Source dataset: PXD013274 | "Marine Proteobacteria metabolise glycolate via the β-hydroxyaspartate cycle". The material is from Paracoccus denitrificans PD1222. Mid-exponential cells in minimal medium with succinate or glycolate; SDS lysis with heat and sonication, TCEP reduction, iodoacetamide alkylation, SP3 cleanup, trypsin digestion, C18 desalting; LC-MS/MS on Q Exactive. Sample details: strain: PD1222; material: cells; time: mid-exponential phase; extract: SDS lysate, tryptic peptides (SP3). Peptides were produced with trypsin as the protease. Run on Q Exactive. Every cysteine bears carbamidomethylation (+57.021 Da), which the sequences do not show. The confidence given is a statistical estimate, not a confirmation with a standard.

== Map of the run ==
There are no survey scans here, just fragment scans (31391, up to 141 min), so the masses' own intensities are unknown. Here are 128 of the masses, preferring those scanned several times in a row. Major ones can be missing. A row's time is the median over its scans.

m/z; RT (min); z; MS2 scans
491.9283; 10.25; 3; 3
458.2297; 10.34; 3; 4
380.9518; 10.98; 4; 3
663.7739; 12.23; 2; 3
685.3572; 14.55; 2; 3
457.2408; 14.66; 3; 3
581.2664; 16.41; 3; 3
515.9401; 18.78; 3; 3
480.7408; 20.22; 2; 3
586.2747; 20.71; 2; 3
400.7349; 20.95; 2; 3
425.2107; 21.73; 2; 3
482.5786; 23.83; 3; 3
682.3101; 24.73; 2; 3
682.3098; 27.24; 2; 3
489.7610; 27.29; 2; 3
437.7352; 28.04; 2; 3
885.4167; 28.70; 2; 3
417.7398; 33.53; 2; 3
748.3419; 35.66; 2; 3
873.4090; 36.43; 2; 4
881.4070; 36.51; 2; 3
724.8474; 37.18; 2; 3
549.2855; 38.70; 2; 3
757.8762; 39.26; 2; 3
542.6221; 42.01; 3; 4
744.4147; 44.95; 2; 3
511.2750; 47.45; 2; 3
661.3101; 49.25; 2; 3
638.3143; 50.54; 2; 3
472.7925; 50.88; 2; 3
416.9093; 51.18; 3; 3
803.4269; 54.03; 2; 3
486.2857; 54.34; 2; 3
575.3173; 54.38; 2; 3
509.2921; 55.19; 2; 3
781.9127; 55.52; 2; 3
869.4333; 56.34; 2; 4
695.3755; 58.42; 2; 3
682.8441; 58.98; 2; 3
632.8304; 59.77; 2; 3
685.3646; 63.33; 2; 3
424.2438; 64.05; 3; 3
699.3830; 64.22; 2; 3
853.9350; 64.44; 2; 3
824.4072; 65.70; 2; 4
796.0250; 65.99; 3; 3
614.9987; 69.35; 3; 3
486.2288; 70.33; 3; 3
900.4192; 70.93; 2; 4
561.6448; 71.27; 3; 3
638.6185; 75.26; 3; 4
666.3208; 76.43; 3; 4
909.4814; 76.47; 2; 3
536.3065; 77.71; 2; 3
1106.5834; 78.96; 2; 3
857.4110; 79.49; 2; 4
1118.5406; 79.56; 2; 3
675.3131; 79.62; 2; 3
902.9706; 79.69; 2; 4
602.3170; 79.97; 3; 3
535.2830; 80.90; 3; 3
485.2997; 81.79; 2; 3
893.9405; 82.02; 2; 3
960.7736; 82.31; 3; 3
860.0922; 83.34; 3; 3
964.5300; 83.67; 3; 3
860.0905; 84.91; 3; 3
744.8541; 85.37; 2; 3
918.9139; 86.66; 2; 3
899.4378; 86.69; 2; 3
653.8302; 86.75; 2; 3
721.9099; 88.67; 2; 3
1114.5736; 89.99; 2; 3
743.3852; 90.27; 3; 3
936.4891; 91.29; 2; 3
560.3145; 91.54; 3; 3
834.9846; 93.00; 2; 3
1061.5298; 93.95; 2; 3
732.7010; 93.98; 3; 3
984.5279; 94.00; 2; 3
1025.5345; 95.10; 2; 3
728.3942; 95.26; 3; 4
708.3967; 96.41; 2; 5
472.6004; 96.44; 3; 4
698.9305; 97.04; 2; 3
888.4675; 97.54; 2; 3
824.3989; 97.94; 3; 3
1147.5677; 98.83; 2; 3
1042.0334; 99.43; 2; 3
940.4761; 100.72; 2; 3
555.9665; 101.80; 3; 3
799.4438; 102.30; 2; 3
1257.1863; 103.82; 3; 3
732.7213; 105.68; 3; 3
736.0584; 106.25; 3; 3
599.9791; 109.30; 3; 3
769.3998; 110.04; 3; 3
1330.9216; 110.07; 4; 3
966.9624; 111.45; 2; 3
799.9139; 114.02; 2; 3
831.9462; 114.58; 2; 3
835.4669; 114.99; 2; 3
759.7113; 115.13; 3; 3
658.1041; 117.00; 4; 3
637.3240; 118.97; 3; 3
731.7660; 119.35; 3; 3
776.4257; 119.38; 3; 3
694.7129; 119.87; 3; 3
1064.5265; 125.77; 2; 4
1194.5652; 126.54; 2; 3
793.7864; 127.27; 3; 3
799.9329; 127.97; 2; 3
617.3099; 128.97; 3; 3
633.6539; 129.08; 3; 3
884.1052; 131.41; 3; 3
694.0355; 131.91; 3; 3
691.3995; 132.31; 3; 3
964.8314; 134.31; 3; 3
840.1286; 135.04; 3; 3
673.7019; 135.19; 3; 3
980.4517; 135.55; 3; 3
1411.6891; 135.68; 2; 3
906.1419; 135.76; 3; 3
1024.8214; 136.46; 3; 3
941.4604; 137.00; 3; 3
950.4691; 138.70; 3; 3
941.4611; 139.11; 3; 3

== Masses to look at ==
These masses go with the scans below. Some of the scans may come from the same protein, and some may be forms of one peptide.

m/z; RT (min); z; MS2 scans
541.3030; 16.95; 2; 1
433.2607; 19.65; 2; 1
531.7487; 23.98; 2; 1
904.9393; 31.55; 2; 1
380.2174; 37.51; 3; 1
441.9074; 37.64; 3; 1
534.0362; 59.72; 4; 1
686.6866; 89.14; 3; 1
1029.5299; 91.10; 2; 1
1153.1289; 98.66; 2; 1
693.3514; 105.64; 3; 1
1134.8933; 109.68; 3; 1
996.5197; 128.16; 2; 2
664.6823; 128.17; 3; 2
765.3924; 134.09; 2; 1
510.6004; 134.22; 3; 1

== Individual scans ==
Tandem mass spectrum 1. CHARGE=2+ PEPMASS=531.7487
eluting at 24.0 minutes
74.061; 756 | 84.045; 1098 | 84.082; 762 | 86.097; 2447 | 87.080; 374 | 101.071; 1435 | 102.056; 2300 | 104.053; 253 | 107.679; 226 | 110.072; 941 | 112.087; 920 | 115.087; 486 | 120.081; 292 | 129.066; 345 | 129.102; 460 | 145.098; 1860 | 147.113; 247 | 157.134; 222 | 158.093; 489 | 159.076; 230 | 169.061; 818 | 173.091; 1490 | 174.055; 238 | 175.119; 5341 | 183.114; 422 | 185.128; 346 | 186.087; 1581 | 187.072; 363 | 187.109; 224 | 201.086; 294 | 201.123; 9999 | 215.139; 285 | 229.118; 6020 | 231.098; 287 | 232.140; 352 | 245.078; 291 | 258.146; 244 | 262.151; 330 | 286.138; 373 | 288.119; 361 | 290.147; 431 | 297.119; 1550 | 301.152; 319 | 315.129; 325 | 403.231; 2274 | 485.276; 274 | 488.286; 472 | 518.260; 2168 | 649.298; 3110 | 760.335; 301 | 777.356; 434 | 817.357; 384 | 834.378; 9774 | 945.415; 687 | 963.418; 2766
Explained peaks: y1 +R 175.12 | y2 +D 290.15 | y3 +L 403.23 | y4 +D 518.26 | y5 +M 649.30 | y6 +Q 777.36 | y7 +G 834.38 | y8 +E 963.42 | b2 +VE 229.12 | b3 +G 286.14 | y1-NH3 158.09 | y6-NH3 760.34 | y7-NH3 817.36 | y8-H2O 945.42 | a2 201.12 | a3 258.15 | internal EG-CO 159.08 | internal EG-H2O 169.06 | internal GQ 186.09 | internal EG 187.07 | internal EGQ-H2O 297.12 | internal EGQ 315.13 | E-H2O immonium 84.05 | L/I immonium 86.10 | Q immonium 101.07 | E immonium 102.06 | M immonium 104.05 | R-NH3 immonium 112.09
Call: VEGQMDLDR
Estimated confidence: 0.99
From: DNA polymerase I (polA, A1B356)

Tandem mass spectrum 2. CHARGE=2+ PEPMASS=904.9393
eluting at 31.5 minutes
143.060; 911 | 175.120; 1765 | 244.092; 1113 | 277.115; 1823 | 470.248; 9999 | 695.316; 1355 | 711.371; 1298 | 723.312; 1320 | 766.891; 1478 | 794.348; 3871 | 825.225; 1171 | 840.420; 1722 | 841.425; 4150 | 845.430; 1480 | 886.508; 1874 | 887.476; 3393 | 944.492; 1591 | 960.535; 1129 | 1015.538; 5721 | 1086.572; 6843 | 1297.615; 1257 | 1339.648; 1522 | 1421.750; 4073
Explained peaks: y1 +R 175.12 | y4 +HSA 470.25 | y7 +IFD 845.43 | y8 +V 944.49 | y9 +A 1015.54 | y10 +A 1086.57 | y13 +PTH 1421.75 | y13^2 711.37 | b7 723.31 | b8 +A 794.35 | b13 1339.65 | y14-NH3^2 766.89 | a7 695.32 | internal DQ 244.09
Call: GSDQPTHAAVIFDHSAR
Estimated confidence: 0.90
From: DNA polymerase I (polA, A1B356)

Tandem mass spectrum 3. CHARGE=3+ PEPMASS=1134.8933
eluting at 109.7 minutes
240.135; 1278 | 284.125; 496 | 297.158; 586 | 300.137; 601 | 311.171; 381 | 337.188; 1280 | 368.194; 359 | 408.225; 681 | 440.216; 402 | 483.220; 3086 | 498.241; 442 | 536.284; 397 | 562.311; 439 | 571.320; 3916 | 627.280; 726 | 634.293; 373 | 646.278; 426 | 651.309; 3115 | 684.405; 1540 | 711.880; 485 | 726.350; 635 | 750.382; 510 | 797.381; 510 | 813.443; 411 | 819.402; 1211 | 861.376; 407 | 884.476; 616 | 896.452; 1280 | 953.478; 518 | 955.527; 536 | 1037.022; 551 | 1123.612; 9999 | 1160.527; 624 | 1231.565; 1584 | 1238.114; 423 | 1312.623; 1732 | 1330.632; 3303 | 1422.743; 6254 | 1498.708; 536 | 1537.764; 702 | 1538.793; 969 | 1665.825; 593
Explained peaks: y5 571.32 | y6 +L 684.41 | y7 +E 813.44 | y8 +A 884.48 | y9 +A 955.53 | y11 +PA 1123.61 | y11^2 562.31 | y14 +PAM 1422.74 | y14^2 711.88 | y15 +D 1537.76 | y17 +GA 1665.83 | y22^2 1037.02 | b8 861.38 | b11 +AEV 1160.53 | b12 +A 1231.57 | b13 +V 1330.63 | b15 +PA 1498.71 | b13-H2O 1312.62 | internal APA 240.14 | internal ADP 284.13 | internal PAAG 297.16 | internal PAM 300.14 | internal APAA 311.17 | internal PAPA 337.19 | internal PAAGA 368.19 | internal PAPAA 408.23 | internal PAAAE 440.22 | internal PAAGAD 483.22 | internal PPTMAE 627.28
Call: FGTEPPTMAEVAVPAPAAGADPAMPAAAELPAIDR
Estimated confidence: 0.90
From: DNA polymerase I (polA, A1B356)

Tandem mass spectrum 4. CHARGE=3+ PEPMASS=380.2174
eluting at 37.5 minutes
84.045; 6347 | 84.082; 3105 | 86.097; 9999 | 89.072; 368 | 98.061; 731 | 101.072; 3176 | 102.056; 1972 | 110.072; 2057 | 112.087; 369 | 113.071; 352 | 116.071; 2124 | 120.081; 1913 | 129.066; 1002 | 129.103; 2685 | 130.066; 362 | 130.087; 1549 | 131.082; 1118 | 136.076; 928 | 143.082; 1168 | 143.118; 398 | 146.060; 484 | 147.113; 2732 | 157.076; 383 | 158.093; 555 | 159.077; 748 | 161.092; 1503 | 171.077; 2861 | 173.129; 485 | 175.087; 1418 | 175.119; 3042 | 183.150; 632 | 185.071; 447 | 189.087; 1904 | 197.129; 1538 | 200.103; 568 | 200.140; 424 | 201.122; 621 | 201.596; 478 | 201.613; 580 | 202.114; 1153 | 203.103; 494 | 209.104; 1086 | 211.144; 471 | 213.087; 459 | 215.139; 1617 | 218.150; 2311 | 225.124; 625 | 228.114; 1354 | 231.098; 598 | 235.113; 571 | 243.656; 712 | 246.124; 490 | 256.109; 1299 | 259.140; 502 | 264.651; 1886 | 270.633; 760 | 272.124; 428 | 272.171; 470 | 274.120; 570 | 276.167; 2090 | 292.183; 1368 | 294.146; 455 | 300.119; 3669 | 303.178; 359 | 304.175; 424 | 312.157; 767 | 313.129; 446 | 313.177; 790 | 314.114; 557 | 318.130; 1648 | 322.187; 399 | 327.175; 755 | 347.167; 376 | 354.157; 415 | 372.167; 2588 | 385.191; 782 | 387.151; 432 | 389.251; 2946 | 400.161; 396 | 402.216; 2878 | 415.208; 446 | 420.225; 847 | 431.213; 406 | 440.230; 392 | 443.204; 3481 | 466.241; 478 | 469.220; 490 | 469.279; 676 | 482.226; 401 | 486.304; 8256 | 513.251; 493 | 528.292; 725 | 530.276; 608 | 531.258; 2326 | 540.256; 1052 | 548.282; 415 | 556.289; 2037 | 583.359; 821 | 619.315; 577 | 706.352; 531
Explained peaks: y1 +R 175.12 | y2 +T 276.17 | y3 +L 389.25 | y4 +P 486.30 | y4^2 243.66 | y5 +P 583.36 | y5^2 292.18 | b3 +AYH 372.17 | b4 +A 443.20 | b5 +L 556.29 | b6^2 +P 327.18 | y1-NH3 158.09 | y2-NH3 259.14 | y4-NH3 469.28 | b3-H2O 354.16 | a4 415.21 | a5 528.29 | internal HAL 322.19 | L/I immonium 86.10 | H immonium 110.07 | R-NH3 immonium 112.09 | Y immonium 136.08
Call: AYHALPPLTR
Estimated confidence: 0.99
From: DNA polymerase I (polA, A1B356)

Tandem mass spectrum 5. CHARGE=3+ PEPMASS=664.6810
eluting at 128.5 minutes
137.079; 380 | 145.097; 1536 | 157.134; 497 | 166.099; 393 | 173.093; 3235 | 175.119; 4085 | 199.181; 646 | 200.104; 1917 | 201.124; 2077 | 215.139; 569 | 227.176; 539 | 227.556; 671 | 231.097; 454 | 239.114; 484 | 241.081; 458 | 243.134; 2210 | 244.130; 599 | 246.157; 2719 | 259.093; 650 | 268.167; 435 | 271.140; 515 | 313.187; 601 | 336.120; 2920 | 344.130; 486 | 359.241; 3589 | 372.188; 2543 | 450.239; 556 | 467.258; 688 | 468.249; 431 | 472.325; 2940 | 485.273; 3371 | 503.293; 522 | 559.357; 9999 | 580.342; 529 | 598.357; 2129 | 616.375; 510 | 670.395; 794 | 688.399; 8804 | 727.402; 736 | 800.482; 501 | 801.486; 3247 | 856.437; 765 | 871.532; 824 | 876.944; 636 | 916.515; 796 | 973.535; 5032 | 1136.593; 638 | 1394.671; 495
Explained peaks: y1 +R 175.12 | y2 +A 246.16 | y3 +L 359.24 | y4 +L 472.33 | y5 +S 559.36 | y6 +E 688.40 | y7 +L 801.49 | y8 +D 916.52 | y9 +G 973.54 | y10 +Y 1136.59 | y12 +EE 1394.67 | b2 +TA 173.09 | b3 +A 244.13 | b4 +Q 372.19 | b5 +L 485.27 | b6 +I 598.36 | b7 +E 727.40 | b8 +E 856.44 | y6-H2O 670.40 | b5-H2O 467.26 | b5-NH3 468.25 | b6-H2O 580.34 | a2 145.10 | internal LI-CO 199.18 | internal AQ 200.10 | internal SL 201.12 | internal IE-CO 215.14 | internal LI 227.18 | internal EE-CO 231.10 | internal EE-H2O 241.08 | internal IE 243.13 | internal EE 259.09 | internal AAQ 271.14 | internal AQL 313.19 | internal YGD 336.12
Call: TAAQLIEEYGDLESLLAR
Estimated confidence: 0.99
From: DNA polymerase I (polA, A1B356)

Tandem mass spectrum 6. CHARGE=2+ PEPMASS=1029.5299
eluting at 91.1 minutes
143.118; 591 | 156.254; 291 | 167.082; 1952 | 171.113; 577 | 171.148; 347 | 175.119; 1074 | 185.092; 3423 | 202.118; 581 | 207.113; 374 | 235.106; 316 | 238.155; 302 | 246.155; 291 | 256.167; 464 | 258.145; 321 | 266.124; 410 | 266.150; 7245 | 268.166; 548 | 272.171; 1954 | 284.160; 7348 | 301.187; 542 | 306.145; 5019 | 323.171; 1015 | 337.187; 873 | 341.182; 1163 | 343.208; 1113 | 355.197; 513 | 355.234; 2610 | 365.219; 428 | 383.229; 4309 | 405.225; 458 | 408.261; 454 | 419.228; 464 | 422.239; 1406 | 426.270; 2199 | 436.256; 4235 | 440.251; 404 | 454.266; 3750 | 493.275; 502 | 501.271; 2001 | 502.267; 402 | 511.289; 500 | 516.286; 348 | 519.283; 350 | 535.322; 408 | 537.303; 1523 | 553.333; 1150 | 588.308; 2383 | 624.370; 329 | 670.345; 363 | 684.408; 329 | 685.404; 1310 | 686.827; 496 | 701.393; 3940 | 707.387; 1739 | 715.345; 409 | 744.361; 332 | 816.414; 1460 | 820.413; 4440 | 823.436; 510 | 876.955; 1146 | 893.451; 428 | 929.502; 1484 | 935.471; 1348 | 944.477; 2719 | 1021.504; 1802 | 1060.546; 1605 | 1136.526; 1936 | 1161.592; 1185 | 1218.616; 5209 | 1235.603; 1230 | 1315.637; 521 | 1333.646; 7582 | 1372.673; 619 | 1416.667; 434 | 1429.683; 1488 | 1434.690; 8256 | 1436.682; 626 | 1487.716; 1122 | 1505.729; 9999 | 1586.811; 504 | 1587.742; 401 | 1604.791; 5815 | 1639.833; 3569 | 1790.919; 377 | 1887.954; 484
Explained peaks: y1 +R 175.12 | y2 +A 246.16 | y7 707.39 | y9 +AD 893.45 | y11 +GA 1021.50 | y12 +D 1136.53 | y13 +V 1235.60 | y14 +H 1372.67 | y14^2 686.83 | y15 +G 1429.68 | y15^2 715.35 | y17 +PL 1639.83 | y17^2 820.41 | y18^2 +L 876.96 | b3 +AAY 306.15 | b4 +L 419.23 | b5 +P 516.29 | b8 +LGH 823.44 | b10^2 +VD 519.28 | b13-H2O 1218.62 | b14-H2O 1333.65 | internal PLG 268.17 | internal PLGH 405.23
Call: AAYLPLGHVDGAADLFGSGAR
Estimated confidence: 0.90
From: DNA polymerase I (polA, A1B356)

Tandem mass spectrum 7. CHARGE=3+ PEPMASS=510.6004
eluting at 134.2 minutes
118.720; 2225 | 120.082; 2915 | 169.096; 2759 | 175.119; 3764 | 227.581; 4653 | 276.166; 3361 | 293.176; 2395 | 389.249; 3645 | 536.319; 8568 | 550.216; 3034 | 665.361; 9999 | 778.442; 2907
Explained peaks: y1 +R 175.12 | y2 +T 276.17 | y3 +L 389.25 | y4 +F 536.32 | y5 +E 665.36 | y6 +L 778.44 | b5-H2O 550.22 | F immonium 120.08
Call: EPDPEALLEFLTR
Estimated confidence: 0.99
From: DNA polymerase I (polA, A1B356)

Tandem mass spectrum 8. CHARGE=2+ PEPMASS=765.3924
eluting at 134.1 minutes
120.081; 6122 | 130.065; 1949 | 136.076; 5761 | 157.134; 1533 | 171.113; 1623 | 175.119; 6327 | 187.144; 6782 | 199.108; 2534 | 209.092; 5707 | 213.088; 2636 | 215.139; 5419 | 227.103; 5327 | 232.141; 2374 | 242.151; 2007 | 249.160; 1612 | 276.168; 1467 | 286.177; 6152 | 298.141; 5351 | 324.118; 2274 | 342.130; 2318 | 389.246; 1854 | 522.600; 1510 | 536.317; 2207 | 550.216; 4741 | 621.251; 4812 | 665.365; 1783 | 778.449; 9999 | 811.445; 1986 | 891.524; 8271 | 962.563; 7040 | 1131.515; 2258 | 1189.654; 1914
Same neutral mass as scan 7, in a different charge state and at about the same time. Recurring here: scan 7's y1, y2, y3, y4, y5 and y6.
Explained peaks: y1 +R 175.12 | y2 +T 276.17 | y3 +L 389.25 | y4 +F 536.32 | y5 +E 665.37 | y6 +L 778.45 | y7 +L 891.52 | y8 +A 962.56 | b2 +EP 227.10 | b3 +D 342.13 | b2-H2O 209.09 | b3-H2O 324.12 | b5-H2O 550.22 | b6-H2O 621.25 | a2 199.11 | internal LT-CO 187.14 | internal PD 213.09 | internal LT 215.14 | internal PEA 298.14 | F immonium 120.08
Call: EPDPEALLEFLTR
Estimated confidence: 0.90
From: DNA polymerase I (polA, A1B356)

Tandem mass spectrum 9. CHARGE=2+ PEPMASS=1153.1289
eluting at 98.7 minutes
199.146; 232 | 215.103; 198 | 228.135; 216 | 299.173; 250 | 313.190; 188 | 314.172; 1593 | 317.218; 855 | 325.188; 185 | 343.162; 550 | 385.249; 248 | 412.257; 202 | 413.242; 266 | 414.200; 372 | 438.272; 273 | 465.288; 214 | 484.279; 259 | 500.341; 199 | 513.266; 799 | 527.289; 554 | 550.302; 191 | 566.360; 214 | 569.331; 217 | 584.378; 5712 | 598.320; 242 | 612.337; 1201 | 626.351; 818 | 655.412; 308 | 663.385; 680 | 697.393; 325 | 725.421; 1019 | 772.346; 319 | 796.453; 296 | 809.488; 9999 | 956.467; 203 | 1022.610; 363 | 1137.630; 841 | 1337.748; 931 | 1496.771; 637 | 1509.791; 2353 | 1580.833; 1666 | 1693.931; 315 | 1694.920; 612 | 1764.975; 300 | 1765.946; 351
Explained peaks: y3 +GIK 317.22 | y6 +PGI 584.38 | y7 +A 655.41 | y9 +PG 809.49 | y11 +NV 1022.61 | y12 +D 1137.63 | y14 +SI 1337.75 | y16 +GD 1509.79 | y17 +A 1580.83 | y18 +L 1693.93 | y19 +A 1764.98 | b2 +VV 199.15 | b3 +D 314.17 | b4 +V 413.24 | b6 +QA 612.34 | b7 +L 725.42 | b8 +A 796.45 | b15 1496.77 | a4 385.25 | internal VD 215.10 | internal VQ 228.14 | internal VQA 299.17 | internal QAL 313.19 | internal VPGA 325.19 | internal DVQ 343.16 | internal VQAL 412.26 | internal DVQA 414.20 | internal PGIGI 438.27
Call: VVDVQALAGDSIDNVPGAPGIGIK
Estimated confidence: 0.99
From: DNA polymerase I (polA, A1B356)

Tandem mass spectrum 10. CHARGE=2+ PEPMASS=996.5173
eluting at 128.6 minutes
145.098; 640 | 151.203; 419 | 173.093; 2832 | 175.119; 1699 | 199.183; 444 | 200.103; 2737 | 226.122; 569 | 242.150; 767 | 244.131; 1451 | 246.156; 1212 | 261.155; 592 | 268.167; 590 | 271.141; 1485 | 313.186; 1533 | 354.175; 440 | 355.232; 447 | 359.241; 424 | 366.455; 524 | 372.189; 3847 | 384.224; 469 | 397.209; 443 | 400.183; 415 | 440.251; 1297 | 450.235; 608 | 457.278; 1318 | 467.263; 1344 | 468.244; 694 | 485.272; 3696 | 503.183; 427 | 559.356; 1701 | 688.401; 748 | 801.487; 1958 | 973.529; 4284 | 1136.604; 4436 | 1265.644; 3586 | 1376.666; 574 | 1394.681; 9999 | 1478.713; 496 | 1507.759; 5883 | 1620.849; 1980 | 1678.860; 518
The same neutral mass as scan 5, at another charge and at about the same time. Shared peaks include scan 5's y2, y3, y5, y6, y7, y9, y10 and y12.
Explained peaks: y1 +R 175.12 | y2 +A 246.16 | y3 +L 359.24 | y5 +SL 559.36 | y6 +E 688.40 | y7 +L 801.49 | y9 +GD 973.53 | y10 +Y 1136.60 | y11 +E 1265.64 | y12 +E 1394.68 | y13 +I 1507.76 | y14 +L 1620.85 | b2 +TA 173.09 | b3 +A 244.13 | b4 +Q 372.19 | b5 +L 485.27 | y12-H2O 1376.67 | b3-H2O 226.12 | b4-H2O 354.18 | b5-H2O 467.26 | b5-NH3 468.24 | a2 145.10 | a5 457.28 | internal AQ 200.10 | internal QL 242.15 | internal AAQ 271.14 | internal AQL 313.19 | internal QLI 355.23 | internal AAQL 384.22
Call: TAAQLIEEYGDLESLLAR
Estimated confidence: 0.99
From: DNA polymerase I (polA, A1B356)

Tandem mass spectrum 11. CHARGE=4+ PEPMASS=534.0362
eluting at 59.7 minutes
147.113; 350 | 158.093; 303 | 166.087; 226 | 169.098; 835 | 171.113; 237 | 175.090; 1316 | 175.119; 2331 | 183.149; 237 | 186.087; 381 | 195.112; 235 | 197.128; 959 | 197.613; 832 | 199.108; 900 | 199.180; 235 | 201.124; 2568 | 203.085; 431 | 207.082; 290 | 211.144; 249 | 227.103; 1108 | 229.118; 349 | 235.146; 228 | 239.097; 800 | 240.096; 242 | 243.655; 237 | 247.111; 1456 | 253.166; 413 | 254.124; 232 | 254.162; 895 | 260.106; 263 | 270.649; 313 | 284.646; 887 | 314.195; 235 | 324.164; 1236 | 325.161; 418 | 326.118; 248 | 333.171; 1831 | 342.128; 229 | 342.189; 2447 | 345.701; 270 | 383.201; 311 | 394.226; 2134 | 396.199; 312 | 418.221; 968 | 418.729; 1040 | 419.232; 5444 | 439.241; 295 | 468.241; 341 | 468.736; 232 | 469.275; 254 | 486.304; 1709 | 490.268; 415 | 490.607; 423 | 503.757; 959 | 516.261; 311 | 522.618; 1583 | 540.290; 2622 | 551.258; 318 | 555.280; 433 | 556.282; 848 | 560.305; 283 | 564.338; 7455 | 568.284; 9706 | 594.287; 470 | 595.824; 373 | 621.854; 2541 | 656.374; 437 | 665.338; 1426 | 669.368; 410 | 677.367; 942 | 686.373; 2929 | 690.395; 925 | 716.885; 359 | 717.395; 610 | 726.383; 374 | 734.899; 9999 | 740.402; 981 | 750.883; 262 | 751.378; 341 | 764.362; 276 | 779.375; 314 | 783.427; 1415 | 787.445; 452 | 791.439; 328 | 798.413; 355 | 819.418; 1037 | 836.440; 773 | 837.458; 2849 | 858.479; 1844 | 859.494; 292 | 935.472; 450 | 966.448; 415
Explained peaks: y1 +R 175.12 | y4 +PLT 486.30 | y4^2 243.66 | y7 +PQF 858.48 | y9^2 +LR 564.34 | y10^2 +D 621.85 | y11^2 +E 686.37 | y12^2 +P 734.90 | y12^3 490.27 | y13^2 +P 783.43 | y13^3 522.62 | b2 +AN 186.09 | b3 +R 342.19 | b4 +P 439.24 | b5 +E 568.28 | b5^2 284.65 | b6 +P 665.34 | b6^2 333.17 | b13^2 750.88 | y4-NH3 469.28 | y11-H2O^2 677.37 | y12-NH3^2 726.38 | b3-NH3 325.16 | b5-NH3 551.26 | b6-H2O^2 324.16 | a2 158.09 | a3 314.20 | a5 540.29 | internal PL-CO 183.15 | internal PP 195.11 | internal PE-CO 199.11 | internal DL-CO 201.12 | internal PL 211.14 | internal PE 227.10 | internal DL 229.12 | internal RP 254.16 | internal PED 342.13 | internal RPE 383.20 | y12^3 13C 490.61 | b13^2 13C 751.38
Call: ANRPEPPEDLRPQFPLTR
Estimated confidence: 0.99
From: DNA polymerase I (polA, A1B356)

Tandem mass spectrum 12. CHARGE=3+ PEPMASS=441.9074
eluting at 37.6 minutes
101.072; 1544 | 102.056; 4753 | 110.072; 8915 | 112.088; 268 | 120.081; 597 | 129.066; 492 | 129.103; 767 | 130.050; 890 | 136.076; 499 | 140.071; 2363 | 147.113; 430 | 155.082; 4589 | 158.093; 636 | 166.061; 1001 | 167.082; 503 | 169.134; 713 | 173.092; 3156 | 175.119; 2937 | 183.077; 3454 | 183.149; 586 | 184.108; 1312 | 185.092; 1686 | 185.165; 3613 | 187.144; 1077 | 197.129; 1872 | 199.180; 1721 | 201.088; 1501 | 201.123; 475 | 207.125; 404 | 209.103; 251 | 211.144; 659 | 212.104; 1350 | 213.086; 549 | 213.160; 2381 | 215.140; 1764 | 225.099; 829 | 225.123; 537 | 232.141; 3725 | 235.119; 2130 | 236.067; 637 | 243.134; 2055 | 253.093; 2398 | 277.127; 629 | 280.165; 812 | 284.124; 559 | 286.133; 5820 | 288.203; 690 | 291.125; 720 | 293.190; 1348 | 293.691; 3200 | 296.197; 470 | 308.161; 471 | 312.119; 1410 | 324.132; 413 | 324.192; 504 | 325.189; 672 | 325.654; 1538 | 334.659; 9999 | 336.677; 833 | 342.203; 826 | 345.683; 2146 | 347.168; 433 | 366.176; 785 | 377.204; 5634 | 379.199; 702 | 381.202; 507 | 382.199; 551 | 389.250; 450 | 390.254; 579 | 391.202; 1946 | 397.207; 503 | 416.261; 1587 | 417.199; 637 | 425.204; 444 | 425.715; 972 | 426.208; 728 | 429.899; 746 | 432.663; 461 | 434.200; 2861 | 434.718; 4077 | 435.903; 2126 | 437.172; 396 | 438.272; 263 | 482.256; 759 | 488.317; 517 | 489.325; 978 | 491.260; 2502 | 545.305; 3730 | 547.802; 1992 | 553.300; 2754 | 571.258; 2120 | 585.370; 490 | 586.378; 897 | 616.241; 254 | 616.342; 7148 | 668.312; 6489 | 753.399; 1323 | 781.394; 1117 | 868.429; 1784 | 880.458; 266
Explained peaks: y1 +R 175.12 | y2 +I 288.20 | y3 +Q 416.26 | y4 +E 545.31 | y5 +A 616.34 | y6 +H 753.40 | y6^2 377.20 | y7 +D 868.43 | y7^2 434.72 | y8^2 +I 491.26 | y9^2 +L 547.80 | y1-NH3 158.09 | y7-H2O^2 425.72 | y7-NH3^2 426.21 | y8-H2O^2 482.26 | b2-H2O 212.10 | b2-NH3 213.09 | b3-H2O 325.19 | b4-H2O 438.27 | b5-H2O 553.30 | b6-H2O^2 345.68 | b7-H2O^2 381.20 | a1 101.07 | p-H2O^3 435.90 | internal DHA 324.13 | internal LID 342.20 | internal IDH 366.18 | E immonium 102.06 | H immonium 110.07 | R-NH3 immonium 112.09
Call: QTLIDHAEQIR
Estimated confidence: 0.99
From: DNA polymerase I (polA, A1B356)
Another precursor seems to contribute: EAELVLPHSDGR/3 at m/z 441.56, with b2 201.09 | y2 232.14 | y3 347.17 | y4 434.20 | y5 571.26 | y6 668.31 | y7 781.39

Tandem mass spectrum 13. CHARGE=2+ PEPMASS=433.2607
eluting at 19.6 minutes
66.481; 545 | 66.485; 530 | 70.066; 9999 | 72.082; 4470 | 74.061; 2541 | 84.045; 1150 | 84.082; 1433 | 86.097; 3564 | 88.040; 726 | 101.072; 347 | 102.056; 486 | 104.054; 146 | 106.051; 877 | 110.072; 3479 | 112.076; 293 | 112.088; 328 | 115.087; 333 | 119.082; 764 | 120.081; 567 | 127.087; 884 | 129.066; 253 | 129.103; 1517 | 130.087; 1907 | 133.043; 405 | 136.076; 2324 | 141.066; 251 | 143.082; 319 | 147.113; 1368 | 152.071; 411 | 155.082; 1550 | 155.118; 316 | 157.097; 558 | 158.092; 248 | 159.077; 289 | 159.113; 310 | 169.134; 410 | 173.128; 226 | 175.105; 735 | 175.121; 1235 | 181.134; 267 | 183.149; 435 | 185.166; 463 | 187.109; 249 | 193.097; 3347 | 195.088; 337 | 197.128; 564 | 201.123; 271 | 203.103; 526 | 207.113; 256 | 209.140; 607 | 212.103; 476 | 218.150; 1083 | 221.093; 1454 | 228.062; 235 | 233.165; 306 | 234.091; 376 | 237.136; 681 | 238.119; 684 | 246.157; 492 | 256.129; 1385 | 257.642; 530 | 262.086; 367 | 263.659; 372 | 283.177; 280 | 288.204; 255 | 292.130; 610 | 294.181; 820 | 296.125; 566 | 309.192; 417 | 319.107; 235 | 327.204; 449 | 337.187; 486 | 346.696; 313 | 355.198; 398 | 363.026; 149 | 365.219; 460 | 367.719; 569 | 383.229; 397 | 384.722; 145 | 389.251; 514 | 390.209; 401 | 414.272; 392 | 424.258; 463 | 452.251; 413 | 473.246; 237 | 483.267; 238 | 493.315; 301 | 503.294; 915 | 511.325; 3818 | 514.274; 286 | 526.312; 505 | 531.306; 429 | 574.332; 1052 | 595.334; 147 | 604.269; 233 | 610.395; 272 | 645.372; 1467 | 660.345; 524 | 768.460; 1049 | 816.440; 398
Explained peaks: y1 +K 147.11 | y2 +A 218.15 | y4 +PV 414.27 | y5 +P 511.33 | y6 +V 610.40 | y8 +GT 768.46 | b2 +PG 155.08 | b3 +T 256.13 | b4 +V 355.20 | b5 +P 452.25 | y1-H2O 129.10 | y1-NH3 130.09 | y2-NH3 201.12 | b3-H2O 238.12 | b4-H2O 337.19 | a2 127.09 | a4 327.20 | p-H2O^2 424.26 | internal VPP 294.18 | internal PPVA 365.22 | P immonium 70.07 | V immonium 72.08 | T immonium 74.06 | K-NH3 immonium 84.08
Call: PGTVPPVAK
Estimated confidence: 0.90
Another precursor seems to contribute: GYAALQSR/2 at m/z 433.23, with y1 175.12 | b2 221.09 | b3 292.13 | y3 390.21 | y4 503.29 | y5 574.33 | y6 645.37

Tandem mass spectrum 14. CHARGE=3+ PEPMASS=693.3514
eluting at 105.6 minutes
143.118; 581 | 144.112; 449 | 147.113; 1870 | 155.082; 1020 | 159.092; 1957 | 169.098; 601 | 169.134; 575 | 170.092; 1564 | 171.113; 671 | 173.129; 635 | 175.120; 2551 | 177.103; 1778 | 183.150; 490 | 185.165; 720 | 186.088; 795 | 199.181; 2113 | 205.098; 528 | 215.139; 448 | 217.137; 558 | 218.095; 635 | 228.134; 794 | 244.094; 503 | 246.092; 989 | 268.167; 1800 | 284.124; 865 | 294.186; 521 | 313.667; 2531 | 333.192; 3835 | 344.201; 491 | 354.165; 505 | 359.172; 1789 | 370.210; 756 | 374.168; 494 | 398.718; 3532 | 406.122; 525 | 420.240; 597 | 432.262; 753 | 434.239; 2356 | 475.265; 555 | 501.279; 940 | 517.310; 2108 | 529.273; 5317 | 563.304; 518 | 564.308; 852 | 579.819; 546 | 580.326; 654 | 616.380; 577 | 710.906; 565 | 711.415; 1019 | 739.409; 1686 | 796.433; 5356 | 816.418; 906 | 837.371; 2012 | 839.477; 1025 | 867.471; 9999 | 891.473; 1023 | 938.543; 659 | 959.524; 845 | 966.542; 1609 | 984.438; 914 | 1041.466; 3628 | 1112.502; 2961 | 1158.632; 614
Explained peaks: y1 +K 147.11 | y2 +W 333.19 | y3 +V 432.26 | y4 +M 563.30 | y6 +CN 837.37 | y7 +F 984.44 | y8 +G 1041.47 | y9 +A 1112.50 | b3 +RSD 359.17 | b5 +GL 529.27 | b6^2 +P 313.67 | b7 +I 739.41 | b7^2 370.21 | b8 +G 796.43 | b8^2 398.72 | b9 +A 867.47 | b9^2 434.24 | b10 +V 966.54 | b10-NH3^2 475.27 | a5 501.28 | a7 711.42 | a9 839.48 | a10 938.54 | internal GL-CO 143.12 | internal GL 171.11 | internal GF-CO 177.10 | internal GF 205.10 | internal NM-CO 218.10 | internal GAV 228.13 | internal NM 246.09 | internal GLP 268.17 | internal CNM 406.12 | W immonium 159.09
Call: RSDGLPIGAVAGFCNMVWK
Estimated confidence: 0.99
From: DNA polymerase I (polA, A1B356)

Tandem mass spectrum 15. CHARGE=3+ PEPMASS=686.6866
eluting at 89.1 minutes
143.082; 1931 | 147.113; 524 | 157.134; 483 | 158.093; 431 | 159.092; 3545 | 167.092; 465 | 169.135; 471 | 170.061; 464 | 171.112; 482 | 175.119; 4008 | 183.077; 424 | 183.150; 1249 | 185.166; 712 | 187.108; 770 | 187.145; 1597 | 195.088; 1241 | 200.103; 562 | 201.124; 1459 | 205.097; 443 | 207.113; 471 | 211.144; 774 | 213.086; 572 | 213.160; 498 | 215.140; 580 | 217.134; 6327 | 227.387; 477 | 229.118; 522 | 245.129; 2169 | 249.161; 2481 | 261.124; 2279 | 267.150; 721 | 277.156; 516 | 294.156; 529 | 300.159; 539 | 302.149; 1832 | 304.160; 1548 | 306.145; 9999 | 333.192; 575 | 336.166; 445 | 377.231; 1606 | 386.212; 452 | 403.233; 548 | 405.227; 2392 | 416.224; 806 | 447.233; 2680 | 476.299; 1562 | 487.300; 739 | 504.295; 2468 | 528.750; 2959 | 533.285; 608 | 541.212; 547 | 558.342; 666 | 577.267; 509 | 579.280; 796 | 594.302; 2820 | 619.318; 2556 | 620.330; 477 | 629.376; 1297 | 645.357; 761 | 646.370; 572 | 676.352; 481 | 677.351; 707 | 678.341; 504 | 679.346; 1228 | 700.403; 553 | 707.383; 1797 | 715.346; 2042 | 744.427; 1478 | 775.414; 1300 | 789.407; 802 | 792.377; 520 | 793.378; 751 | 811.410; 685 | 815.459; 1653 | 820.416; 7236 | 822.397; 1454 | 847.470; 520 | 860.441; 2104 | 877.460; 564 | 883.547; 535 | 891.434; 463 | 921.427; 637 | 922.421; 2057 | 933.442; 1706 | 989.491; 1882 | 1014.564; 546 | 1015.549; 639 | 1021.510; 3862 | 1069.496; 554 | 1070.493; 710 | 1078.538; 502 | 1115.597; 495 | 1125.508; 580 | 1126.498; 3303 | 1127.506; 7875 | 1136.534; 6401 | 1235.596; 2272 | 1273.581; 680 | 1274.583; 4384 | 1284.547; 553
Same neutral mass as scan 6, in a different charge state, but 2 min earlier. Shared peaks include scan 6's b3, y1, y7, y11, y12, y13, y15^2 and y17^2.
Explained peaks: y1 +R 175.12 | y5 447.23 | y6 +F 594.30 | y7 +L 707.38 | y11 1021.51 | y12 +D 1136.53 | y13 +V 1235.60 | y15^2 +GH 715.35 | y17^2 +PL 820.42 | b2 +AA 143.08 | b3 +Y 306.15 | y1-NH3 158.09 | y6-NH3 577.27 | y17-H2O^2 811.41 | internal GAA 200.10 | internal GHV 294.16 | internal ADL 300.16 | internal PLGH 405.23 | internal PLGHV 504.30 | internal PLGHVD 619.32
Call: AAYLPLGHVDGAADLFGSGAR
Estimated confidence: 0.99
From: DNA polymerase I (polA, A1B356)

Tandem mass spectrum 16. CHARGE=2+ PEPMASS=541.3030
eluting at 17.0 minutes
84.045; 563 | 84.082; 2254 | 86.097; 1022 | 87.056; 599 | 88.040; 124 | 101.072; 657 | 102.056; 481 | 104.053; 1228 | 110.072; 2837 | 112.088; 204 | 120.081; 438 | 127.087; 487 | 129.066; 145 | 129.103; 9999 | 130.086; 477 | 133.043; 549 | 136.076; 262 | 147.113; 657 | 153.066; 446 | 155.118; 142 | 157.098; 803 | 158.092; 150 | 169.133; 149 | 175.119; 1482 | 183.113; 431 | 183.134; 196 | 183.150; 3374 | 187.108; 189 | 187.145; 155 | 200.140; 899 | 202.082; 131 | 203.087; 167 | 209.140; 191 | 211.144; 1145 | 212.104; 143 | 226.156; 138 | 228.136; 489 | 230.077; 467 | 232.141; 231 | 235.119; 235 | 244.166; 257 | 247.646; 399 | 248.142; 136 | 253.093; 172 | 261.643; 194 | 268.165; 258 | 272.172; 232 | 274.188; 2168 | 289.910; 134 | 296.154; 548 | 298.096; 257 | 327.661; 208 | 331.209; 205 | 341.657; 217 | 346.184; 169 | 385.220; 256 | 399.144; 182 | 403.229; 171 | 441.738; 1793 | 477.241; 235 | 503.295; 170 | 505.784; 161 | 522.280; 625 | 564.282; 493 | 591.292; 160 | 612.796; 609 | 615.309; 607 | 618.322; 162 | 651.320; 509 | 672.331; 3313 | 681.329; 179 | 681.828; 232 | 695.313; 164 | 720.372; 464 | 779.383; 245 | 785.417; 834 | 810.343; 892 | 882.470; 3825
Explained peaks: y1 +R 175.12 | y2 +V 274.19 | y3 +E 403.23 | y5 +PD 615.31 | y6 +G 672.33 | y7 +I 785.42 | y8 +P 882.47 | y8^2 441.74 | y9^2 +K 505.78 | b2 +AK 200.14 | y1-NH3 158.09 | y3-H2O 385.22 | y6-H2O^2 327.66 | b2-NH3 183.11 | internal PIG 268.17 | E-H2O immonium 84.05 | K-NH3 immonium 84.08 | L/I immonium 86.10 | D immonium 88.04 | E immonium 102.06 | R-NH3 immonium 112.09
Call: AKPIGPDEVR
Estimated confidence: 0.99
From: DNA polymerase I (polA, A1B356)

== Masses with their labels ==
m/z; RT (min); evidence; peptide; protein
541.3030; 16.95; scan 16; AKPIGPDEVR; polA
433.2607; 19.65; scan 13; PGTVPPVAK; -
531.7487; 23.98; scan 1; VEGQMDLDR; polA
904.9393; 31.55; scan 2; GSDQPTHAAVIFDHSAR; polA
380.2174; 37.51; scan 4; AYHALPPLTR; polA
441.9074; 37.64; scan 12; QTLIDHAEQIR; polA
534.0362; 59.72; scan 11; ANRPEPPEDLRPQFPLTR; polA
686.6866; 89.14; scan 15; AAYLPLGHVDGAADLFGSGAR; polA
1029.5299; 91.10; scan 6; AAYLPLGHVDGAADLFGSGAR; polA
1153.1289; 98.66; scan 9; VVDVQALAGDSIDNVPGAPGIGIK; polA
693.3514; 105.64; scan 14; RSDGLPIGAVAGFCNMVWK; polA
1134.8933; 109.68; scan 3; FGTEPPTMAEVAVPAPAAGADPAMPAAAELPAIDR; polA
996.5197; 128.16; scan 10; TAAQLIEEYGDLESLLAR; polA
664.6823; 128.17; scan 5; TAAQLIEEYGDLESLLAR; polA
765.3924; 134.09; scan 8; EPDPEALLEFLTR; polA
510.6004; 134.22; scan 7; EPDPEALLEFLTR; polA

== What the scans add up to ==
- Scans 1, 2, 3, 4, 5, 6, 7, 8, 9, 10, 11, 12, 14, 15 and 16: 12 peptides of DNA polymerase I (polA, A1B356). These scans cover residues 23-51, 58-74, 86-103, 164-173, 183-224, 235-245, 270-282, 296-330 and 383-412 of its 940 residues.